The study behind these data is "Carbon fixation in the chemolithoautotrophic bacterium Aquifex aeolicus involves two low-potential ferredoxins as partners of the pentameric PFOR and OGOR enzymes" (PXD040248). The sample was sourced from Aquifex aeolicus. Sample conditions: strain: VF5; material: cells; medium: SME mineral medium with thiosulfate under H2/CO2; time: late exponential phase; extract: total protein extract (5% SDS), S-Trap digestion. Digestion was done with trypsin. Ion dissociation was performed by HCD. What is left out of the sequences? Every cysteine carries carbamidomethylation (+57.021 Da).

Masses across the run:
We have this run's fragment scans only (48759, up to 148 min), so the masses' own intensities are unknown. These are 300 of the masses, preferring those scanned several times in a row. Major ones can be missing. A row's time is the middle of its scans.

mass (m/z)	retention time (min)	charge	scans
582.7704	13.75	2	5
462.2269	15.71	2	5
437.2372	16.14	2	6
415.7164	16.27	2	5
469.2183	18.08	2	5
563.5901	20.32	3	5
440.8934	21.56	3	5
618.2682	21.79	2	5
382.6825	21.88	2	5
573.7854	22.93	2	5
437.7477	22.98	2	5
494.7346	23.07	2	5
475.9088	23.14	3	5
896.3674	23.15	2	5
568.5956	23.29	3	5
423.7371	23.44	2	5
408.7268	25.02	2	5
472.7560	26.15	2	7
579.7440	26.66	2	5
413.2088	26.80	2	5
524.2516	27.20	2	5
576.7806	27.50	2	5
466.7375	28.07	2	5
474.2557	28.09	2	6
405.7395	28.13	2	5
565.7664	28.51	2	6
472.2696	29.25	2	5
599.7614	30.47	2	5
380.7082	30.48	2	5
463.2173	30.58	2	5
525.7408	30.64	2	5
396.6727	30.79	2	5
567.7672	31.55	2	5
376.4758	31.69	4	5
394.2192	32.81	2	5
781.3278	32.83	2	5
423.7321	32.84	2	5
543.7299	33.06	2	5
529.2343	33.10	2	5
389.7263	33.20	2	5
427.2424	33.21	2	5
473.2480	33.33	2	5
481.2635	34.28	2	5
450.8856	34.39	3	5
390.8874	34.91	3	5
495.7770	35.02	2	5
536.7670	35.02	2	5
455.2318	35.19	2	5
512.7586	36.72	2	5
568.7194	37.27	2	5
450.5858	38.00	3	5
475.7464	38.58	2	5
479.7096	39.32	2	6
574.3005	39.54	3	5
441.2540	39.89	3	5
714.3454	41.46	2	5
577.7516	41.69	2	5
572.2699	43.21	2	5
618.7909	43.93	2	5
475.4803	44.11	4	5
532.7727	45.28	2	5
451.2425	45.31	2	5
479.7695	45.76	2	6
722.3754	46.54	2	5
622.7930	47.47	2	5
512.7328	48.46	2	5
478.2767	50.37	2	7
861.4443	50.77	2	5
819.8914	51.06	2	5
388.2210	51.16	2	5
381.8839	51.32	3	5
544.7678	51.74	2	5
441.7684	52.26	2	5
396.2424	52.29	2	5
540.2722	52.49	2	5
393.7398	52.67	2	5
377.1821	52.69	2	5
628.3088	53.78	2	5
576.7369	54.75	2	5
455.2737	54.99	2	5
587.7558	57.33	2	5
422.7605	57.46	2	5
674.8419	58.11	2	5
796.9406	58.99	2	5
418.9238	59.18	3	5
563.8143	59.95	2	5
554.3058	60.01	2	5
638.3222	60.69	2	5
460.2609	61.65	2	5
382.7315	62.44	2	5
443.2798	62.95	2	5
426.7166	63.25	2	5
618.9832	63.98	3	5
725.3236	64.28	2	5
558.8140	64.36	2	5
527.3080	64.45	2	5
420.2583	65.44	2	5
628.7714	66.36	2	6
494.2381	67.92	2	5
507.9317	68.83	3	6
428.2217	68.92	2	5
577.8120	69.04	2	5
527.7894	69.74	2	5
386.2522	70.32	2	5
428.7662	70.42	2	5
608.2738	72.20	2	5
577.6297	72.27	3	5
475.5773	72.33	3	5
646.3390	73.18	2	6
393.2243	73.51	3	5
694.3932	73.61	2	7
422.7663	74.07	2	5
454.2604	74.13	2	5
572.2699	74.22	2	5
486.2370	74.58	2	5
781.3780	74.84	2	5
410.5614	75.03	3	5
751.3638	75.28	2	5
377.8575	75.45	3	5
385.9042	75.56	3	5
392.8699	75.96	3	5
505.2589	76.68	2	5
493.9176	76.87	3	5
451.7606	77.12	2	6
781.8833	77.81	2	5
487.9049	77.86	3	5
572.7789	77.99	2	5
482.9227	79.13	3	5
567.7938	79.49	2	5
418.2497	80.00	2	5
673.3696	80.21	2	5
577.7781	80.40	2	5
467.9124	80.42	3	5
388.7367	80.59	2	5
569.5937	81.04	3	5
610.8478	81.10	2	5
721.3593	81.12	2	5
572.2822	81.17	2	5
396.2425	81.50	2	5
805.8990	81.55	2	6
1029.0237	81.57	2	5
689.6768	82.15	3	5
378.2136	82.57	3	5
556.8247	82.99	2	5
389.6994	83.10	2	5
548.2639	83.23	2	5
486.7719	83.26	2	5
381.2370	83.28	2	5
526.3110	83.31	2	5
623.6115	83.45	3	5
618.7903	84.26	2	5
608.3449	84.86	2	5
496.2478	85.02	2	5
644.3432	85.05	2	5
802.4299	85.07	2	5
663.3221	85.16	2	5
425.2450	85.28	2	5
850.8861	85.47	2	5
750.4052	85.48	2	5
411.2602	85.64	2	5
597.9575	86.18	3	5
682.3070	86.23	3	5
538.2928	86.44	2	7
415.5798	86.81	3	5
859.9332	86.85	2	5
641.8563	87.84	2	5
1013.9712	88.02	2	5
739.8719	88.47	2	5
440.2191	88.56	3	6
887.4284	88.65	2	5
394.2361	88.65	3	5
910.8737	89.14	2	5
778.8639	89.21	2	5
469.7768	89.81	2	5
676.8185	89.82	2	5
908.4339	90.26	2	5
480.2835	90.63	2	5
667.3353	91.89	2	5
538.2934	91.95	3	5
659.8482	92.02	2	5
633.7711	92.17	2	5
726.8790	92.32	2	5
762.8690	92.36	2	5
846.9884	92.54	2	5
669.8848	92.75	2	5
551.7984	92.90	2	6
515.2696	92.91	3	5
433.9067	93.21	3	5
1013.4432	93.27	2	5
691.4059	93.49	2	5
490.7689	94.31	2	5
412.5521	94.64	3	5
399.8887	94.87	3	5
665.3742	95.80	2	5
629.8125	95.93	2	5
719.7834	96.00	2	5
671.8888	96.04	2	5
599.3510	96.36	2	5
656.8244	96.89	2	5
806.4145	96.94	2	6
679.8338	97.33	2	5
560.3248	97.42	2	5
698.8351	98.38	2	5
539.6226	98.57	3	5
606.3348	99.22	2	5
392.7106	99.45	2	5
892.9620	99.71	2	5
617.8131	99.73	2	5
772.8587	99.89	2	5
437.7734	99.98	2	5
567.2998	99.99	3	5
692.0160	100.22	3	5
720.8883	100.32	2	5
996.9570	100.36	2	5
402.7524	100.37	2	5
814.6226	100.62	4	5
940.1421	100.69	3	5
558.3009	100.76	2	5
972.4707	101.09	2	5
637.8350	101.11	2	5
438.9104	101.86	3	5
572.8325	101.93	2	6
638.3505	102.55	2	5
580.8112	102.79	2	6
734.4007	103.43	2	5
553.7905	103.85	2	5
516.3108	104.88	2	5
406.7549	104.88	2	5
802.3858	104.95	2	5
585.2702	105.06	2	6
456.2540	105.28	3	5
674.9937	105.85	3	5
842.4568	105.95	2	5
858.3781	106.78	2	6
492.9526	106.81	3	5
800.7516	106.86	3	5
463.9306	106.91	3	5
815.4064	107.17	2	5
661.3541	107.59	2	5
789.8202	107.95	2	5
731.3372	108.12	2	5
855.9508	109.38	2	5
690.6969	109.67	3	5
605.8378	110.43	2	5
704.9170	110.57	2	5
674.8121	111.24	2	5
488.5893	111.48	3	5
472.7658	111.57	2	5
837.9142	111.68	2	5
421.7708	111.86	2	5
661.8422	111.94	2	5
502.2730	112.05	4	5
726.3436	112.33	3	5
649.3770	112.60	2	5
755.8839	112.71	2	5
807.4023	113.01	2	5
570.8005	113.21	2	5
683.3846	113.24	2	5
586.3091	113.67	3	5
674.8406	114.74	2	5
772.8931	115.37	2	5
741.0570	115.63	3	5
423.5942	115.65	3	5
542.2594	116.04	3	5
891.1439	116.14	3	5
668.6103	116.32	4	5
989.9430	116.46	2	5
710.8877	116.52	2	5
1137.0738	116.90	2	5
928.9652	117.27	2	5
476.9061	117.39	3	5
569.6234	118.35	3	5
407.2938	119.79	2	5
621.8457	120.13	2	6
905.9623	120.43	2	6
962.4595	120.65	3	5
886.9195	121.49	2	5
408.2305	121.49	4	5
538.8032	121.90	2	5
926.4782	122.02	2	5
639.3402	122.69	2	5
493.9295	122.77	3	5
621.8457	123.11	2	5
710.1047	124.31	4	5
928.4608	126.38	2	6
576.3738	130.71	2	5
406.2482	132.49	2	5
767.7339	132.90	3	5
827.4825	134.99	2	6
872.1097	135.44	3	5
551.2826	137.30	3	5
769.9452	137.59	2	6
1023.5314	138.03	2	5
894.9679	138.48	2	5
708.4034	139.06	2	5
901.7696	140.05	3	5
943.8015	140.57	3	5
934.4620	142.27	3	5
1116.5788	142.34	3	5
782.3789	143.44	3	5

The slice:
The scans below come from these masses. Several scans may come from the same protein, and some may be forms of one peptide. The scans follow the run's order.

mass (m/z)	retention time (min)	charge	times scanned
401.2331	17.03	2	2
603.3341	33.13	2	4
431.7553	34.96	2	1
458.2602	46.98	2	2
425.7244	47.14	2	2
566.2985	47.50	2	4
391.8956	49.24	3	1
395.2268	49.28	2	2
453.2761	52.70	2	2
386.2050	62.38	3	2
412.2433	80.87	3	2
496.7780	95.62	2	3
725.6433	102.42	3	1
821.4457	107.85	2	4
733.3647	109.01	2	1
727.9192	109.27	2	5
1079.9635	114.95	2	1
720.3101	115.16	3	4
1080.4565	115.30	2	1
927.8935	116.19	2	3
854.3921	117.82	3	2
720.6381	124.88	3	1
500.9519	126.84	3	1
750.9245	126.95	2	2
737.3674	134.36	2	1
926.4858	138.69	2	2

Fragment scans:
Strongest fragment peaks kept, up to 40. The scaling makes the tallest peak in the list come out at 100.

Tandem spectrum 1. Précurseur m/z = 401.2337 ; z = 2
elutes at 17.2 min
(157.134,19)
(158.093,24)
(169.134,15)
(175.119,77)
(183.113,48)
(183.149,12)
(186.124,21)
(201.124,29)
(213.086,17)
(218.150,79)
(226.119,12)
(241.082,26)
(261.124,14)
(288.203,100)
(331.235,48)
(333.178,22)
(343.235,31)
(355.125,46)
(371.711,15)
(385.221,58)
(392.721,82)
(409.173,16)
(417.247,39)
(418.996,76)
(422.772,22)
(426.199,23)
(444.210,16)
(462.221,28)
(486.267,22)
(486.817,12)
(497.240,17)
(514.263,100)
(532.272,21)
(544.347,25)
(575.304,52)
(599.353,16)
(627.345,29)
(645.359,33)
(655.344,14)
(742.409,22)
Match: no reliable match

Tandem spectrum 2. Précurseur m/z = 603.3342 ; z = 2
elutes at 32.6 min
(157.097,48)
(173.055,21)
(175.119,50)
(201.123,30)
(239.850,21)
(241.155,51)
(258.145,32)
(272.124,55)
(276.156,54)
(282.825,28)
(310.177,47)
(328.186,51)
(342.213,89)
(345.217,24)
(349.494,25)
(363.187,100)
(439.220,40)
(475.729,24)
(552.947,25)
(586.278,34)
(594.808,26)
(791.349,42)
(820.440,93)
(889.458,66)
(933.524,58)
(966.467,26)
Match: unidentified

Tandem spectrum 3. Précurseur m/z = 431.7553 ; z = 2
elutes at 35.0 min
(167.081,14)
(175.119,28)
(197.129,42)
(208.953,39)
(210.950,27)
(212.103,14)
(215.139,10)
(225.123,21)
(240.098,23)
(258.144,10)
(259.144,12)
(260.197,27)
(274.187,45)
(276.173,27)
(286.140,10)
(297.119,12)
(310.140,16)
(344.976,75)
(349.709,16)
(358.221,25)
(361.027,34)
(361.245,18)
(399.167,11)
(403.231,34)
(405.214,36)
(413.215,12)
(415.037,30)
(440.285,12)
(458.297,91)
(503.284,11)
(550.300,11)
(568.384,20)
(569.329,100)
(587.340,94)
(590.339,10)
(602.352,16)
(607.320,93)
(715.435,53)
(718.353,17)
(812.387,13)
Match: FKEPTLK (99%)
From: Uncharacterized protein aq_2175 (aq_2175, O67924)
Annotation: 197.129 is internal TL-H2O | 215.139 is internal TL | 258.144 is internal KE | 259.144 is b2-NH3 | 260.197 is y2 | 276.173 is b2 | 349.709 is y6-NH3²⁺ | 358.221 is y6²⁺ | 361.245 is y3 | 405.214 is b3 | 440.285 is y4-H2O | 458.297 is y4 | 569.329 is y5-H2O | 587.340 is y5 | 715.435 is y6

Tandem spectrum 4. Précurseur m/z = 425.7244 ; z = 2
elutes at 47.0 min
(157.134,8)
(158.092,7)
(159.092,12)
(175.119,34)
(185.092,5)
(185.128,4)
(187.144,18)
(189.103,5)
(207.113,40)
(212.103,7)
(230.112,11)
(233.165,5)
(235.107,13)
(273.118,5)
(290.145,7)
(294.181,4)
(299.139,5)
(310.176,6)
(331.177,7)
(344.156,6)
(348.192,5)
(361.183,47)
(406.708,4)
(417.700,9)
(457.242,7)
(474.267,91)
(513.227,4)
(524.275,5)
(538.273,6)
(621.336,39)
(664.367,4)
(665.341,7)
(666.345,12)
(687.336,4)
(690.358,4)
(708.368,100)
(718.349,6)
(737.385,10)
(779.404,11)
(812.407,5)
Match: AASFLADR (99%)
From: Uncharacterized protein aq_2175 (aq_2175, O67924)
Annotation: 157.134 is internal LA-CO | 158.092 is y1-NH3 | 175.119 is y1 | 185.128 is internal LA | 207.113 is internal SF-CO | 212.103 is b3-H2O | 230.112 is b3 | 235.107 is internal SF | 273.118 is y2-NH3 | 290.145 is y2 | 344.156 is y3-NH3 | 348.192 is internal SFL | 361.183 is y3 | 457.242 is y4-NH3 | 474.267 is y4 | 621.336 is y5 | 690.358 is y6-H2O | 708.368 is y6 | 779.404 is y7

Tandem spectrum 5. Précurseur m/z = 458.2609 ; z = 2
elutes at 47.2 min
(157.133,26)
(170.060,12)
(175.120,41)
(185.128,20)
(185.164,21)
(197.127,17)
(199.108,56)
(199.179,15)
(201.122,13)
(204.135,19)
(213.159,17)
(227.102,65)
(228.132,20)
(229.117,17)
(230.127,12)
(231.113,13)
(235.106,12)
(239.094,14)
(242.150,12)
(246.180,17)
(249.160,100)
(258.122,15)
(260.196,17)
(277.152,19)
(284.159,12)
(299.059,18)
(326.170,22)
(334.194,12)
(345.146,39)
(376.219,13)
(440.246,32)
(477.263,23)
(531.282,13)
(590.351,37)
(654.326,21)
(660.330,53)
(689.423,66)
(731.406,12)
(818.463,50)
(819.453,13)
Match: PEVLTSAAK (99%)
From: Uncharacterized protein aq_2175 (aq_2175, O67924)
Annotation: 199.108 is a2 | 201.122 is y2-NH3 | 227.102 is b2 | 230.127 is y5-H2O²⁺ | 326.170 is b3 | 376.219 is y4 | 477.263 is y5 | 590.351 is y6 | 689.423 is y7 | 818.463 is y8

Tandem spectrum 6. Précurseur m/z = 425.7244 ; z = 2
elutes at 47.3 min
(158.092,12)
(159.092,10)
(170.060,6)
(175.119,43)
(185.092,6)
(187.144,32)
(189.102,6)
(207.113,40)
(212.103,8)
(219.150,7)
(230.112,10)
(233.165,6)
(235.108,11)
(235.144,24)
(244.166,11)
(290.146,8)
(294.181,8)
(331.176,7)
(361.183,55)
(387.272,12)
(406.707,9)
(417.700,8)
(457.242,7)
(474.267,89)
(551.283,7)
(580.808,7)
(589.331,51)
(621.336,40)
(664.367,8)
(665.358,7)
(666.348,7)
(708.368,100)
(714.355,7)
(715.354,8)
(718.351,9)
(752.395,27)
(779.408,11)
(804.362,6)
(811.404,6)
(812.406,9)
The same precursor as scan 4 and at about the same time. Recurring here: scan 4's b3, y1, y2, y3, y4, y5, y6 and y7.
Match: AASFLADR (99%)
From: Uncharacterized protein aq_2175 (aq_2175, O67924)
Annotation: 158.092 is y1-NH3 | 175.119 is y1 | 207.113 is internal SF-CO | 212.103 is b3-H2O | 230.112 is b3 | 235.108 is internal SF | 290.146 is y2 | 361.183 is y3 | 457.242 is y4-NH3 | 474.267 is y4 | 621.336 is y5 | 708.368 is y6 | 779.408 is y7

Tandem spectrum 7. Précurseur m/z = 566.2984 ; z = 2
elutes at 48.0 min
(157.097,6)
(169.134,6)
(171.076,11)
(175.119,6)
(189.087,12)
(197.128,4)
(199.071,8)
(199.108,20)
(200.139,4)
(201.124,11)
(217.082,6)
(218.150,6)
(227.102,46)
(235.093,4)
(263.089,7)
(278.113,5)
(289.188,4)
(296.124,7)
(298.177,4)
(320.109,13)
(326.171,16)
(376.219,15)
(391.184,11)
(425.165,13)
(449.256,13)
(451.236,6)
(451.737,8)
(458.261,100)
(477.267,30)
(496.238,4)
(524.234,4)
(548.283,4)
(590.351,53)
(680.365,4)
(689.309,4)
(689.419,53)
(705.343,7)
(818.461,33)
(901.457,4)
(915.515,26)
Compared with scan 5, the neutral mass is about 216.08 Da heavier. Shared peaks include that scan's y4, y5, y6, y7 and y8.
Match: ESPEVLTSAAK (99%)
From: Uncharacterized protein aq_2175 (aq_2175, O67924)
Annotation: 189.087 is a2 | 199.071 is b2-H2O | 199.108 is internal PE-CO | 200.139 is y2-H2O | 201.124 is y2-NH3 | 217.082 is b2 | 218.150 is y2 | 227.102 is internal PE | 289.188 is y3 | 296.124 is b3-H2O | 326.171 is internal PEV | 376.219 is y4 | 425.165 is b4-H2O | 449.256 is y9-H2O²⁺ | 458.261 is y9²⁺ | 477.267 is y5 | 524.234 is b5-H2O | 590.351 is y6 | 689.419 is y7 | 818.461 is y8 | 915.515 is y9

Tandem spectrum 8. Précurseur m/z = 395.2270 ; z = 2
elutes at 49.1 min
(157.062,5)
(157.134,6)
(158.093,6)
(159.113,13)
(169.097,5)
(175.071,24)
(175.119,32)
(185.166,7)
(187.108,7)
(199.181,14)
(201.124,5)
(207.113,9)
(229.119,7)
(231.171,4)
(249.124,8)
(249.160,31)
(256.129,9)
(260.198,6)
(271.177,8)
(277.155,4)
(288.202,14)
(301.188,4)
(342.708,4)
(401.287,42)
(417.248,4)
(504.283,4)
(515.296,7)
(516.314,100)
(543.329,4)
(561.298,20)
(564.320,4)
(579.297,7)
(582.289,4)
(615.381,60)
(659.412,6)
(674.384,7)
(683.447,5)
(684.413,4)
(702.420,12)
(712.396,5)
Match: SSVDILR (99%)
From: Hydrogenase small subunit (mbhS2, O67095)
Annotation: 157.062 is b2-H2O | 158.093 is y1-NH3 | 159.113 is internal SV-CO | 169.097 is internal SV-H2O | 175.071 is b2 | 175.119 is y1 | 187.108 is internal SV | 201.124 is internal DI-CO | 229.119 is internal DI | 256.129 is b3-H2O | 271.177 is y2-NH3 | 288.202 is y2 | 342.708 is y6-H2O²⁺ | 401.287 is y3 | 516.314 is y4 | 615.381 is y5 | 702.420 is y6

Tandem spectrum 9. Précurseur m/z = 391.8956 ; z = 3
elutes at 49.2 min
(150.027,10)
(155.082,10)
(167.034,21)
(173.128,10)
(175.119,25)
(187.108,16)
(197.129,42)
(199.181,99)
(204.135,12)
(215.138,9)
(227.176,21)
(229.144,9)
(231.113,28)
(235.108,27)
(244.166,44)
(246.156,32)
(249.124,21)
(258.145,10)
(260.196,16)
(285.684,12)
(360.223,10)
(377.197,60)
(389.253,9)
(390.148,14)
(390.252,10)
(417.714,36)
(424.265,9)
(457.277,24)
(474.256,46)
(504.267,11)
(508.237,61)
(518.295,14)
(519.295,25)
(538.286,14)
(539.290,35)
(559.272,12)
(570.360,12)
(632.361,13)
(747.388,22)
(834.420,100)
Match: LIISDKEVEK (99%)
From: Uncharacterized protein aq_2175 (aq_2175, O67924)
Annotation: 199.181 is a2 | 227.176 is b2 | 258.145 is y2-H2O | 417.714 is y7²⁺ | 474.256 is y8²⁺ | 504.267 is y4 | 632.361 is y5 | 747.388 is y6 | 834.420 is y7

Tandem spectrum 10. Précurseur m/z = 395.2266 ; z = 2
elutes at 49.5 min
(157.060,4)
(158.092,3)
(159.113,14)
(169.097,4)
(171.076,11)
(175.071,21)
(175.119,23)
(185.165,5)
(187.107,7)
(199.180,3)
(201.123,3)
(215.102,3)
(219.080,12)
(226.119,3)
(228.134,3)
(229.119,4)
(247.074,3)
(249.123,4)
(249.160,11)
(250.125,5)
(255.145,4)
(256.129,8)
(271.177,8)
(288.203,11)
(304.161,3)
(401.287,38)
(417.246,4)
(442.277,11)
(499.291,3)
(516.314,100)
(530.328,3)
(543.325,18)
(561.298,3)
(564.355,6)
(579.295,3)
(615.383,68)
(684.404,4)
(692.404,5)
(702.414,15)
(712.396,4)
Same precursor as scan 8 and at about the same time. Recurring here: that scan's b2, y1, y2, y3, y4, y5 and y6.
Match: SSVDILR (99%)
From: Hydrogenase small subunit (mbhS2, O67095)
Annotation: 157.060 is b2-H2O | 158.092 is y1-NH3 | 159.113 is internal SV-CO | 169.097 is internal SV-H2O | 175.071 is b2 | 175.119 is y1 | 187.107 is internal SV | 201.123 is internal DI-CO | 215.102 is internal VD | 229.119 is internal DI | 256.129 is b3-H2O | 271.177 is y2-NH3 | 288.203 is y2 | 401.287 is y3 | 499.291 is y4-NH3 | 516.314 is y4 | 615.383 is y5 | 684.404 is y6-H2O | 702.414 is y6

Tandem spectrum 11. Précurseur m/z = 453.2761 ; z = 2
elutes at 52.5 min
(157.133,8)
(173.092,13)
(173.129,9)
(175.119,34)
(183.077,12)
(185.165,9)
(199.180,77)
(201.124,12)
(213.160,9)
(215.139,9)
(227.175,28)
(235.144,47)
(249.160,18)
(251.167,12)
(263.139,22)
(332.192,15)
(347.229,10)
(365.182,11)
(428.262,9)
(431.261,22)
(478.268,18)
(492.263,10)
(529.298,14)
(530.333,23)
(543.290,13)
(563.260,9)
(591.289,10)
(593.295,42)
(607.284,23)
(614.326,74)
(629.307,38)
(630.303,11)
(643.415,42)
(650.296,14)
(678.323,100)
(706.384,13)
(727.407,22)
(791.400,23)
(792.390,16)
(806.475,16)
Match: VYIVVGQK (99%)
From: Uncharacterized protein aq_2175 (aq_2175, O67924)
Annotation: 235.144 is a2 | 263.139 is b2 | 332.192 is y3 | 431.261 is y4 | 530.333 is y5 | 643.415 is y6 | 806.475 is y7

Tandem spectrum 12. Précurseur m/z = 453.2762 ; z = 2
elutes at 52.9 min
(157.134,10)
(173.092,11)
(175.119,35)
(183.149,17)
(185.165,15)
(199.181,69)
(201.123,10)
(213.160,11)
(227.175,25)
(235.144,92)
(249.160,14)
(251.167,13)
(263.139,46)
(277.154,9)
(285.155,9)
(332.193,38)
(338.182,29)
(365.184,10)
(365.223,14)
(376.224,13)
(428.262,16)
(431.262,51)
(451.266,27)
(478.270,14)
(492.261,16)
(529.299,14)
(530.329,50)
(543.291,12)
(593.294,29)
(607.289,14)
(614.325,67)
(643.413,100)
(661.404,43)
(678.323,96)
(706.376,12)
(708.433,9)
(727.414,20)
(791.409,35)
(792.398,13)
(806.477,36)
Same precursor as scan 11 and at about the same time. Recurring here: scan 11's b2, y3, y4, y5, y6 and y7.
Match: VYIVVGQK (99%)
From: Uncharacterized protein aq_2175 (aq_2175, O67924)
Annotation: 235.144 is a2 | 263.139 is b2 | 285.155 is internal VGQ | 332.193 is y3 | 376.224 is b3 | 431.262 is y4 | 530.329 is y5 | 643.413 is y6 | 806.477 is y7

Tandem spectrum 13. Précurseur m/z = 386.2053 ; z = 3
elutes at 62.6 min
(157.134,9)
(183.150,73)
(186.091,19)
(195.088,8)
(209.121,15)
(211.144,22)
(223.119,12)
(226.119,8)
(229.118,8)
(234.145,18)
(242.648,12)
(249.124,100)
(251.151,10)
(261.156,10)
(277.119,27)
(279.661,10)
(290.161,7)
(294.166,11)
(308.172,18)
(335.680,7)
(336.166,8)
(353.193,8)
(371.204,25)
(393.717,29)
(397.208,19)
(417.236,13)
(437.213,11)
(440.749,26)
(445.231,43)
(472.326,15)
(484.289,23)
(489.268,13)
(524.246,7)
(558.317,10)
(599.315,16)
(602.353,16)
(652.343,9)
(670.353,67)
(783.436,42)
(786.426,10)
Match: FEPLADIHSK (99%)
From: Uncharacterized protein aq_2175 (aq_2175, O67924)
Annotation: 183.150 is internal PL-CO | 211.144 is internal PL | 229.118 is internal DI | 234.145 is y2 | 242.648 is y4²⁺ | 249.124 is a2 | 251.151 is internal IH | 277.119 is b2 | 294.166 is y8³⁺ | 335.680 is y6²⁺ | 353.193 is y3-H2O | 371.204 is y3 | 397.208 is internal PLAD | 437.213 is internal ADIH | 440.749 is y8²⁺ | 484.289 is y4 | 599.315 is y5 | 652.343 is y6-H2O | 670.353 is y6 | 783.436 is y7

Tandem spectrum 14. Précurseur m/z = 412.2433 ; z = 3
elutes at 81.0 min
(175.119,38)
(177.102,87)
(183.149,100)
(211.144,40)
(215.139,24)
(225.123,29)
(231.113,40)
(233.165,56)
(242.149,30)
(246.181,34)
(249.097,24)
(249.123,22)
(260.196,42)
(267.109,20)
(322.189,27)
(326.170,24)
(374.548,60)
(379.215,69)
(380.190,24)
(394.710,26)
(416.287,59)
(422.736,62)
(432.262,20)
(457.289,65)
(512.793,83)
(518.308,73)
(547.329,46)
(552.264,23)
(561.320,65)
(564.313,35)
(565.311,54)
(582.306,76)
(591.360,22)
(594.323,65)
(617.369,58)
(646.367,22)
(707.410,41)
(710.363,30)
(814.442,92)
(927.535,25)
Match: LPPLDELGRPK (99%)
From: Hydrogenase small subunit (mbhS2, O67095)
Annotation: 183.149 is a2 | 211.144 is b2 | 326.170 is internal PLD | 374.548 is y10³⁺ | 457.289 is y4 | 512.793 is y9²⁺ | 552.264 is internal PPLDE | 561.320 is y10²⁺ | 814.442 is y7 | 927.535 is y8

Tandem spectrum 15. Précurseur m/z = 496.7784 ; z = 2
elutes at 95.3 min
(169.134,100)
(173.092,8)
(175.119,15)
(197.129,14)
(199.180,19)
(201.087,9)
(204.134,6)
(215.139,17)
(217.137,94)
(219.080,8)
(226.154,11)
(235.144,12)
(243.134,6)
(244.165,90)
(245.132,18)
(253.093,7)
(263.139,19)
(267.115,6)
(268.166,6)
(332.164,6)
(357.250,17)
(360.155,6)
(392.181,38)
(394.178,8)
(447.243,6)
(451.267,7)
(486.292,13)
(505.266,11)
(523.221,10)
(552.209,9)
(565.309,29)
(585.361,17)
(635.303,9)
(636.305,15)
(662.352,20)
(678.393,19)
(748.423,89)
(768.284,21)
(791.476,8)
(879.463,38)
Match: IMYVELPK (99%)
From: Uncharacterized protein aq_2175 (aq_2175, O67924)
Annotation: 215.139 is internal EL-CO | 217.137 is a2 | 226.154 is y2-H2O | 235.144 is internal YV-CO | 243.134 is internal EL | 244.165 is y2 | 245.132 is b2 | 263.139 is internal YV | 357.250 is y3 | 392.181 is internal YVE | 394.178 is internal MYV | 486.292 is y4 | 505.266 is internal YVEL | 523.221 is internal MYVE | 585.361 is y5 | 636.305 is b5 | 748.423 is y6 | 879.463 is y7

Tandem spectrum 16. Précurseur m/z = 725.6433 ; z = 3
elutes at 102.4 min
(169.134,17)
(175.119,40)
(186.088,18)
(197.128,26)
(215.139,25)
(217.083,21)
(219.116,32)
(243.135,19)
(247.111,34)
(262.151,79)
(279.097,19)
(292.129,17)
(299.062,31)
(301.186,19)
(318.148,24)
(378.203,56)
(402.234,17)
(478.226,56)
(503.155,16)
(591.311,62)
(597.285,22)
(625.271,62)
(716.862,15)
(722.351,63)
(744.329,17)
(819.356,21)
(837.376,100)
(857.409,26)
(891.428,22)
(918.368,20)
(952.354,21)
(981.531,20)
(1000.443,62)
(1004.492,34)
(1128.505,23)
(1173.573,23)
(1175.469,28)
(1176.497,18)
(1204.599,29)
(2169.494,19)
Match: GM[Oxidation]IEHGNYEGAYDMLTDSR (99%)
From: Uncharacterized protein aq_2175 (aq_2175, O67924)
Annotation: 175.119 is y1 | 197.128 is internal LT-H2O | 215.139 is internal LT | 217.083 is internal TD | 243.135 is internal IE | 262.151 is y2 | 279.097 is internal YD | 292.129 is internal GAY | 318.148 is b3 | 478.226 is y4 | 591.311 is y5 | 722.351 is y6 | 819.356 is y7-H2O | 837.376 is y7 | 918.368 is b8 | 1000.443 is y8 | 1128.505 is y10 | 1175.469 is b11

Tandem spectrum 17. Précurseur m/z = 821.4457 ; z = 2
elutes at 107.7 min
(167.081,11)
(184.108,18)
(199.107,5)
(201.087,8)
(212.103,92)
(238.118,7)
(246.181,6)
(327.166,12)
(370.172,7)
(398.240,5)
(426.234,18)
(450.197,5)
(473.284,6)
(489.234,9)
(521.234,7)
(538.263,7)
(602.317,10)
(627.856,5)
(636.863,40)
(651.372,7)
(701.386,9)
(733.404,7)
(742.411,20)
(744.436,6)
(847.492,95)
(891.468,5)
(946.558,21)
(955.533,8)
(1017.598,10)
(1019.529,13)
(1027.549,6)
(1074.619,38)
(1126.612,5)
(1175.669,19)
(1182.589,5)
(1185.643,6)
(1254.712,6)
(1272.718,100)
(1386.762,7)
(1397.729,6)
Match: ASPNPTGAVPVYEIVK (99%)
From: Hydrogenase small subunit (mbhS2, O67095)
Annotation: 184.108 is internal PN-CO | 199.107 is internal PT | 212.103 is internal PN | 238.118 is b3-H2O | 246.181 is y2 | 327.166 is internal PTGA | 370.172 is b4 | 426.234 is internal PTGAV | 450.197 is b5-NH3 | 489.234 is internal PVYE | 538.263 is internal PNPTGA | 602.317 is internal PVYEI | 627.856 is y12-H2O²⁺ | 636.863 is y12²⁺ | 651.372 is y5 | 701.386 is internal PVYEIV | 742.411 is y14²⁺ | 847.492 is y7 | 946.558 is y8 | 1017.598 is y9 | 1074.619 is y10 | 1175.669 is y11 | 1254.712 is y12-H2O | 1272.718 is y12 | 1386.762 is y13
Probable second peptide in the scan: AEEEYGAM[Oxidation]SAIAGAVR, charge 2, m/z 820.88; its peaks: 201.087 is b2 | 473.284 is y5 | 744.436 is y8 | 891.468 is y9 | 1019.529 is y11 | 1182.589 is y12

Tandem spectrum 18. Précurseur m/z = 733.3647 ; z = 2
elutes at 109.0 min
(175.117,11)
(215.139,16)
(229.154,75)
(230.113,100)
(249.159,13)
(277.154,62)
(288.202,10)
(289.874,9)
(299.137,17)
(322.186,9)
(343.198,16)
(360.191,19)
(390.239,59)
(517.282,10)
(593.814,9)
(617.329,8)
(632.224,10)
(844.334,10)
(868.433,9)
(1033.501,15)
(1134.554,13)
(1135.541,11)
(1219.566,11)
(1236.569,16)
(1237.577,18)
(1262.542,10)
Match: unknown

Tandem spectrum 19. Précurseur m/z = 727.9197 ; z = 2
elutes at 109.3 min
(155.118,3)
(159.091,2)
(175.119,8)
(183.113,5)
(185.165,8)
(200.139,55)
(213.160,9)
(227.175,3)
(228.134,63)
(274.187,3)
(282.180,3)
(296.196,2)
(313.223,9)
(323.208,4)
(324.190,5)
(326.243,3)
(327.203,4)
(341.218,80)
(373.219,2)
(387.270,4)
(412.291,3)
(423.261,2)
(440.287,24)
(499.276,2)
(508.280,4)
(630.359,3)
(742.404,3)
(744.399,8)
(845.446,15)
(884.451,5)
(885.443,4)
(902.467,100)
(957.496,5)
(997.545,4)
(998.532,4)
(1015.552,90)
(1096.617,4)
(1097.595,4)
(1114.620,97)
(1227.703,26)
Match: NLIVIGTNNEIVR (99%)
From: Uncharacterized protein aq_2175 (aq_2175, O67924)
Annotation: 175.119 is y1 | 185.165 is internal IV-CO | 200.139 is a2 | 213.160 is internal IV | 227.175 is internal LI | 228.134 is b2 | 274.187 is y2 | 313.223 is a3 | 323.208 is b3-H2O | 324.190 is b3-NH3 | 326.243 is internal LIV | 341.218 is b3 | 387.270 is y3 | 412.291 is a4 | 423.261 is b4-NH3 | 440.287 is b4 | 499.276 is y9-H2O²⁺ | 508.280 is y9²⁺ | 630.359 is y5 | 744.399 is y6 | 845.446 is y7 | 884.451 is y8-H2O | 885.443 is y8-NH3 | 902.467 is y8 | 997.545 is y9-H2O | 998.532 is y9-NH3 | 1015.552 is y9 | 1096.617 is y10-H2O | 1097.595 is y10-NH3 | 1114.620 is y10 | 1227.703 is y11

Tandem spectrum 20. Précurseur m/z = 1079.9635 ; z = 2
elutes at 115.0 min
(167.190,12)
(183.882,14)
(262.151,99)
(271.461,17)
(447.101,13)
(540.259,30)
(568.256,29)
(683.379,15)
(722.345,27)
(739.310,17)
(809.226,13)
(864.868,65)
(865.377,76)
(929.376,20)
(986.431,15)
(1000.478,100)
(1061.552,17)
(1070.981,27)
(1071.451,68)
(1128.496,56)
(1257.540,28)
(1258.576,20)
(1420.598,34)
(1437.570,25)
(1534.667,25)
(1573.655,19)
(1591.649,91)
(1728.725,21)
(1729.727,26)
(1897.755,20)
Against scan 16, this peptide measures about 16.00 Da lighter. Recurring here: that scan's y2, y6 and y10.
Match: GMIEHGNYEGAYDMLTDSR (99%)
From: Uncharacterized protein aq_2175 (aq_2175, O67924)
Annotation: 262.151 is y2 | 540.259 is a5 | 568.256 is b5 | 722.345 is y6 | 739.310 is b7 | 864.868 is y15²⁺ | 865.377 is y15²⁺ 13C | 929.376 is y16²⁺ | 1071.451 is precursor-NH3²⁺ | 1128.496 is y10 | 1257.540 is y11 | 1420.598 is y12 | 1437.570 is b13 | 1534.667 is y13 | 1573.655 is y14-H2O | 1591.649 is y14 | 1728.725 is y15 | 1729.727 is y15 13C | 1897.755 is b17

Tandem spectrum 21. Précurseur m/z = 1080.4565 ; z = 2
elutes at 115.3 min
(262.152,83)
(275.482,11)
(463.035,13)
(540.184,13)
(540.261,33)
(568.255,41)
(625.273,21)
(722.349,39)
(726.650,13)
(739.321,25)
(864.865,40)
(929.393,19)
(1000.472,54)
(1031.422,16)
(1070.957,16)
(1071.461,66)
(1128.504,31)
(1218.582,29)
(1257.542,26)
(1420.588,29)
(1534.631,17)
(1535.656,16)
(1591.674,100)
Match: GMIEHGNYEGAYDMLTDSR at M+1 (90%)
From: Uncharacterized protein aq_2175 (aq_2175, O67924)
Annotation: 262.152 is y2 | 540.261 is a5 | 568.255 is b5 | 625.273 is b6 | 722.349 is y6 | 739.321 is b7 | 864.865 is y15²⁺ | 929.393 is y16²⁺ | 1031.422 is b9 | 1070.957 is precursor-H2O²⁺ | 1071.461 is y9 | 1128.504 is y10 | 1257.542 is y11 | 1420.588 is y12 | 1534.631 is y13 | 1591.674 is y14

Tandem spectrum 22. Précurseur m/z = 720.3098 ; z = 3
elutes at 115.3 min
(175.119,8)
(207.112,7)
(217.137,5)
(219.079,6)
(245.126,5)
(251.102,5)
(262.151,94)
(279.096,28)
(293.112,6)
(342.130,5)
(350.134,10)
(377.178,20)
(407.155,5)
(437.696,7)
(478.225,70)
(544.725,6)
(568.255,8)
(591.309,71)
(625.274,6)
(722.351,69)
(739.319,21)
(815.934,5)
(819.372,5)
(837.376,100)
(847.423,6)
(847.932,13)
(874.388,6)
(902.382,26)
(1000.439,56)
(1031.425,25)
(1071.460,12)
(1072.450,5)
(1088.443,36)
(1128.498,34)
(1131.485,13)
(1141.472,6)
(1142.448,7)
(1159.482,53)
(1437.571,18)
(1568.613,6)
Same neutral mass as scan 20, at another charge and at about the same time. The peaks in common include that scan's b5, b7, b13, y2, y6 and y10.
Match: GMIEHGNYEGAYDMLTDSR (99%)
From: Uncharacterized protein aq_2175 (aq_2175, O67924)
Annotation: 175.119 is y1 | 245.126 is y2-NH3 | 251.102 is internal YD-CO | 262.151 is y2 | 279.096 is internal YD | 293.112 is internal YE | 350.134 is internal YEG | 377.178 is y3 | 407.155 is internal NYE | 478.225 is y4 | 544.725 is b10²⁺ | 568.255 is b5 | 591.309 is y5 | 625.274 is b6 | 722.351 is y6 | 739.319 is b7 | 819.372 is y7-H2O | 837.376 is y7 | 874.388 is a8 | 902.382 is b8 | 1000.439 is y8 | 1031.425 is b9 | 1088.443 is b10 | 1128.498 is y10 | 1131.485 is a11 | 1141.472 is b11-H2O | 1142.448 is b11-NH3 | 1159.482 is b11 | 1437.571 is b13 | 1568.613 is b14

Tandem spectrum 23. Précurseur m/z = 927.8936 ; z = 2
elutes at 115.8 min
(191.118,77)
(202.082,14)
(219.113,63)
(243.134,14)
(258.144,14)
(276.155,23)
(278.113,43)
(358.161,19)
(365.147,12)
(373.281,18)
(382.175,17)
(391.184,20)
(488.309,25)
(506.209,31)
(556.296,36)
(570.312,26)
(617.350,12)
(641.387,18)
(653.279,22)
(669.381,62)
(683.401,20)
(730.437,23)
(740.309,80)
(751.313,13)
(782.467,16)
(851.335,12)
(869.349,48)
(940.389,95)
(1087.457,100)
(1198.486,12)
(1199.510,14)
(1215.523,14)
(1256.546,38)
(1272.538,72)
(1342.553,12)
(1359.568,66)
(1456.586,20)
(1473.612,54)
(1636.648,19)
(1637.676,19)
Match: AFYNSGQFAESFDDEK (99%)
From: Hydrogenase small subunit (mbhS2, O67095)
Annotation: 191.118 is a2 | 202.082 is internal NS | 219.113 is b2 | 258.144 is y2-H2O | 276.155 is y2 | 278.113 is internal YN | 365.147 is internal YNS | 382.175 is b3 | 391.184 is y3 | 506.209 is y4 | 653.279 is y5 | 740.309 is y6 | 851.335 is y7-H2O | 869.349 is y7 | 940.389 is y8 | 1087.457 is y9 | 1198.486 is y10-NH3 | 1215.523 is y10 | 1272.538 is y11 | 1342.553 is y12-NH3 | 1359.568 is y12 | 1456.586 is y13-NH3 | 1473.612 is y13

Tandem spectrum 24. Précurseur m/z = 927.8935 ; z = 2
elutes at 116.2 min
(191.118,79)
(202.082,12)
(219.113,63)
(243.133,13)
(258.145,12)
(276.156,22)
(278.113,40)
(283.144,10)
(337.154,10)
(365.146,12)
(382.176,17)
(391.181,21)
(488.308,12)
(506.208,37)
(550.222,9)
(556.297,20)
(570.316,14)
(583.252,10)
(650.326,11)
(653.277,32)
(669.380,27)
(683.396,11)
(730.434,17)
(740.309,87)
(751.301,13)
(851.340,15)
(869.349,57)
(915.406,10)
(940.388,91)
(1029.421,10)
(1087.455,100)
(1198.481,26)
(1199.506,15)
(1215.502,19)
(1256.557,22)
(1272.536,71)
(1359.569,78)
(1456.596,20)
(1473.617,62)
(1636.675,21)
Same precursor as scan 23 and at about the same time. Shared peaks include scan 23's y5, y6, y7, y8, y9, y11, y12 and y13.
Match: AFYNSGQFAESFDDEK (99%)
From: Hydrogenase small subunit (mbhS2, O67095)
Annotation: 191.118 is a2 | 202.082 is internal NS | 219.113 is b2 | 258.145 is y2-H2O | 276.156 is y2 | 278.113 is internal YN | 365.146 is internal YNS | 382.176 is b3 | 391.181 is y3 | 506.208 is y4 | 583.252 is b5 | 653.277 is y5 | 740.309 is y6 | 751.301 is b7-NH3 | 851.340 is y7-H2O | 869.349 is y7 | 915.406 is b8 | 940.388 is y8 | 1087.455 is y9 | 1198.481 is y10-NH3 | 1272.536 is y11 | 1359.569 is y12 | 1456.596 is y13-NH3 | 1473.617 is y13 | 1636.675 is y14

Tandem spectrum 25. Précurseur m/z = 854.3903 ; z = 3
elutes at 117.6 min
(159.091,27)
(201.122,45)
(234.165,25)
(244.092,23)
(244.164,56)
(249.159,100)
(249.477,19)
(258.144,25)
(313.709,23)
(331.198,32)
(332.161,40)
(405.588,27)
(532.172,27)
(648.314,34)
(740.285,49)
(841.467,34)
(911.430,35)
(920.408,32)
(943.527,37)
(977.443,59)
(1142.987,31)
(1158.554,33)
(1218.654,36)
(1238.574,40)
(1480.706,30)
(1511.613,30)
Match: no confident match

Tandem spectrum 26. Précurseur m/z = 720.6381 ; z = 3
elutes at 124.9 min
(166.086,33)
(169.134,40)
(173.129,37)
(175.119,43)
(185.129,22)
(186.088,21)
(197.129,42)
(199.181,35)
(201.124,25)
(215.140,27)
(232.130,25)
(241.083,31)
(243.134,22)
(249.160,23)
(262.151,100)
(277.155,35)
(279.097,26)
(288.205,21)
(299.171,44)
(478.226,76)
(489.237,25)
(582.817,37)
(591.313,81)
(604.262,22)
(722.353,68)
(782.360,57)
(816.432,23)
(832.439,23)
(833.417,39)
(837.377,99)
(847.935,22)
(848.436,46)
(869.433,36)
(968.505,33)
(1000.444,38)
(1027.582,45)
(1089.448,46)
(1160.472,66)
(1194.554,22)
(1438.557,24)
Relative to scan 20, the neutral mass is about 0.98 Da heavier. Recurring here: scan 20's y2 and y6. Moved by the same mass: that scan's b13 to 1438.557.
Match: GMIEHGN[Deamidated]YEGAYDMLTDSR (70%) / something unlisted (30%)
From: Uncharacterized protein aq_2175 (aq_2175, O67924), if the peptide is right
Annotation: 175.119 is y1 | 197.129 is internal LT-H2O | 215.140 is internal LT | 243.134 is internal IE | 262.151 is y2 | 279.097 is internal N[Deamidated]Y | 478.226 is y4 | 591.313 is y5 | 722.353 is y6 | 837.377 is y7 | 1000.444 is y8 | 1089.448 is b10 | 1160.472 is b11 | 1438.557 is b13

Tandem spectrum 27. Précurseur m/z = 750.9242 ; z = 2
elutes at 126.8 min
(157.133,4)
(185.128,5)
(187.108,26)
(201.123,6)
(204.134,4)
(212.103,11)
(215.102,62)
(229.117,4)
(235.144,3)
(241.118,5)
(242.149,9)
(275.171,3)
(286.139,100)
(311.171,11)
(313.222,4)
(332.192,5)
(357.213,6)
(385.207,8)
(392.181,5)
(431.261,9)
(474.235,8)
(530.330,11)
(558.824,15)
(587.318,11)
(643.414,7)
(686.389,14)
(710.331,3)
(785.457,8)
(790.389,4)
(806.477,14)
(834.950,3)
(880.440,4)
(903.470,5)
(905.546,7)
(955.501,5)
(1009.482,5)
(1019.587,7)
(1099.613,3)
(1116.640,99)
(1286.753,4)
Relative to scan 12, this peptide measures about 595.30 Da heavier. Shared peaks include scan 12's y3, y4, y5, y6 and y7.
Match: DVAVPNVYIVVGQK (99%)
From: Uncharacterized protein aq_2175 (aq_2175, O67924)
Annotation: 187.108 is a2 | 212.103 is internal PN | 215.102 is b2 | 275.171 is y2 | 286.139 is b3 | 311.171 is internal VPN | 332.192 is y3 | 357.213 is a4 | 385.207 is b4 | 431.261 is y4 | 474.235 is internal PNVY | 530.330 is y5 | 558.824 is y10²⁺ | 587.318 is internal PNVYI | 643.414 is y6 | 686.389 is internal PNVYIV | 806.477 is y7 | 905.546 is y8 | 1019.587 is y9 | 1099.613 is y10-NH3 | 1116.640 is y10 | 1286.753 is y12

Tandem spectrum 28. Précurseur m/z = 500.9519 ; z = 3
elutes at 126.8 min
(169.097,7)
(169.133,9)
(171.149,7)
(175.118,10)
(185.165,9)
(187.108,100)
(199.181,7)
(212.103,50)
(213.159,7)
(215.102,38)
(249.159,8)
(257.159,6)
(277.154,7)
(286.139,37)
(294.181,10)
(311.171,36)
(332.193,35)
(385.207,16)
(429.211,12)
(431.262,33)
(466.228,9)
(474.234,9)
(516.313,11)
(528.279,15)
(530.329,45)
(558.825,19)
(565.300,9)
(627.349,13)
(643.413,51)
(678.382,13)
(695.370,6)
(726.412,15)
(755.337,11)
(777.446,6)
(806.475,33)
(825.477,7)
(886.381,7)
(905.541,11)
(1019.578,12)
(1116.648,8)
The same neutral mass as scan 27, at another charge and at about the same time. Recurring here: scan 27's y4, y5, y6, y7, y8, y9, y10 and y10²⁺.
Match: DVAVPNVYIVVGQK (99%)
From: Uncharacterized protein aq_2175 (aq_2175, O67924)
Annotation: 185.165 is internal IV-CO | 187.108 is a2 | 212.103 is internal PN | 213.159 is internal IV | 215.102 is b2 | 249.159 is internal YI-CO | 257.159 is y2-H2O | 277.154 is internal YI | 286.139 is b3 | 311.171 is internal VPN | 332.193 is y3 | 385.207 is b4 | 431.262 is y4 | 474.234 is internal PNVY | 530.329 is y5 | 558.825 is y10²⁺ | 643.413 is y6 | 695.370 is b7 | 806.475 is y7 | 905.541 is y8 | 1019.578 is y9 | 1116.648 is y10
Probable second peptide in the scan: KGENVVVVLVGDFK, charge 3, m/z 501.62; its peaks: 294.181 is y2 | 429.211 is b4 | 466.228 is y4 | 528.279 is b5 | 565.300 is y5 | 627.349 is b6 | 678.382 is y6 | 726.412 is b7 | 777.446 is y7 | 825.477 is b8

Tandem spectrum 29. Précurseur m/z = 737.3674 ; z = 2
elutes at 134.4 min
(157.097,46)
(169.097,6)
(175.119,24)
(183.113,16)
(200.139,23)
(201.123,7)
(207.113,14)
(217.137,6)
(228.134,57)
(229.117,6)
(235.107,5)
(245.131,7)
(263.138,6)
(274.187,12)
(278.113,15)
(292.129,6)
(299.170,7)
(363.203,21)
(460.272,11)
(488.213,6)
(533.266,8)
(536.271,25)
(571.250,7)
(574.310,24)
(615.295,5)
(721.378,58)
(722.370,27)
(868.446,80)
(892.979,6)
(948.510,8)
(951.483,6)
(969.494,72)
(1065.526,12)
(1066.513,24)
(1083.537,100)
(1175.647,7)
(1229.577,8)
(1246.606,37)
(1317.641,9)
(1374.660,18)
Match: VGAYNTFFNWVR (99%)
From: Uncharacterized protein aq_2175 (aq_2175, O67924)
Annotation: 157.097 is b2 | 175.119 is y1 | 200.139 is a3 | 207.113 is internal AY-CO | 228.134 is b3 | 235.107 is internal AY | 274.187 is y2 | 278.113 is internal YN | 292.129 is internal GAY | 488.213 is b5-NH3 | 533.266 is y8-H2O²⁺ | 574.310 is y4 | 615.295 is y9-NH3²⁺ | 721.378 is y5 | 868.446 is y6 | 951.483 is y7-H2O | 969.494 is y7 | 1065.526 is y8-H2O | 1066.513 is y8-NH3 | 1083.537 is y8 | 1229.577 is y9-NH3 | 1246.606 is y9 | 1317.641 is y10 | 1374.660 is y11

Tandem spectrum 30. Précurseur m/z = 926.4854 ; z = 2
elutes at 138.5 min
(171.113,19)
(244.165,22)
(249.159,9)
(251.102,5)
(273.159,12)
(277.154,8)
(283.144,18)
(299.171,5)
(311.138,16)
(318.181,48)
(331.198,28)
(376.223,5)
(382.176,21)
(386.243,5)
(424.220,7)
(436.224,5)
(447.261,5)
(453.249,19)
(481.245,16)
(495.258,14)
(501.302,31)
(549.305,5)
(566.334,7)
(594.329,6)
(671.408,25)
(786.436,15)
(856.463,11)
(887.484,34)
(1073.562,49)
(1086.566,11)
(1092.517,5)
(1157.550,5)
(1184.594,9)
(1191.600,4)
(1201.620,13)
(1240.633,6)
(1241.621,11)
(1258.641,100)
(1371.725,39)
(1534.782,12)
Match: VAFYLGQWTDGIGLSPK (99%)
From: Uncharacterized protein aq_2175 (aq_2175, O67924)
Annotation: 171.113 is b2 | 244.165 is y2 | 249.159 is internal YL-CO | 277.154 is internal YL | 283.144 is internal FY-CO | 299.171 is internal LGQ | 311.138 is internal FY | 318.181 is b3 | 331.198 is y3 | 382.176 is internal AFY | 424.220 is internal FYL | 453.249 is a4 | 481.245 is b4 | 495.258 is internal AFYL | 501.302 is y5 | 566.334 is a5 | 594.329 is b5 | 671.408 is y7 | 786.436 is y8 | 887.484 is y9 | 1073.562 is y10 | 1184.594 is y11-NH3 | 1201.620 is y11 | 1240.633 is y12-H2O | 1241.621 is y12-NH3 | 1258.641 is y12 | 1371.725 is y13 | 1534.782 is y14

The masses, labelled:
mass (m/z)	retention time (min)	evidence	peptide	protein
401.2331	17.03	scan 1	no label	-
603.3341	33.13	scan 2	no label	-
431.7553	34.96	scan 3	FKEPTLK	aq_2175
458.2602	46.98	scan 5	PEVLTSAAK	aq_2175
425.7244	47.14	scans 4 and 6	AASFLADR	aq_2175
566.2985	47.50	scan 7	ESPEVLTSAAK	aq_2175
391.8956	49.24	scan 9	LIISDKEVEK	aq_2175
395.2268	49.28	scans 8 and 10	SSVDILR	mbhS2
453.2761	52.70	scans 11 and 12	VYIVVGQK	aq_2175
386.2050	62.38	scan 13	FEPLADIHSK	aq_2175
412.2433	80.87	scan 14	LPPLDELGRPK	mbhS2
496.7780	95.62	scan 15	IMYVELPK	aq_2175
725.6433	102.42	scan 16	GM[Oxidation]IEHGNYEGAYDMLTDSR	aq_2175
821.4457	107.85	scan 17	ASPNPTGAVPVYEIVK	mbhS2
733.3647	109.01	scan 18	no label	-
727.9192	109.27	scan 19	NLIVIGTNNEIVR	aq_2175
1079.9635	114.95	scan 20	GMIEHGNYEGAYDMLTDSR	aq_2175
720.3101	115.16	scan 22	GMIEHGNYEGAYDMLTDSR	aq_2175
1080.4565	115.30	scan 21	GMIEHGNYEGAYDMLTDSR at M+1	aq_2175
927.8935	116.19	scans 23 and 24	AFYNSGQFAESFDDEK	mbhS2
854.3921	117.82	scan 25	no label	-
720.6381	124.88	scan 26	GMIEHGN[Deamidated]YEGAYDMLTDSR (uncertain)	aq_2175, if the peptide is right
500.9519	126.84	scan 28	DVAVPNVYIVVGQK	aq_2175
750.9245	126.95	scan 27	DVAVPNVYIVVGQK	aq_2175
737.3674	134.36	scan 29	VGAYNTFFNWVR	aq_2175
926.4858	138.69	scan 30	VAFYLGQWTDGIGLSPK	aq_2175

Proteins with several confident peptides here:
- Scans 3, 4, 5, 6, 7, 9, 11, 12, 13, 15, 16, 19, 20, 21, 22, 27, 28, 29 and 30: 13 peptides of Uncharacterized protein aq_2175 (aq_2175, O67924). These scans cover residues 47-88, 98-107, 112-124, 130-136, 159-166, 172-183, 186-204, 237-244 and 280-289 of its 321 residues. Scan 26 may belong here too.
- Scans 8, 10, 14, 17, 23 and 24: 4 peptides of Hydrogenase small subunit (mbhS2, O67095). These scans cover residues 136-142, 166-181, 211-221 and 236-251 of its 349 residues.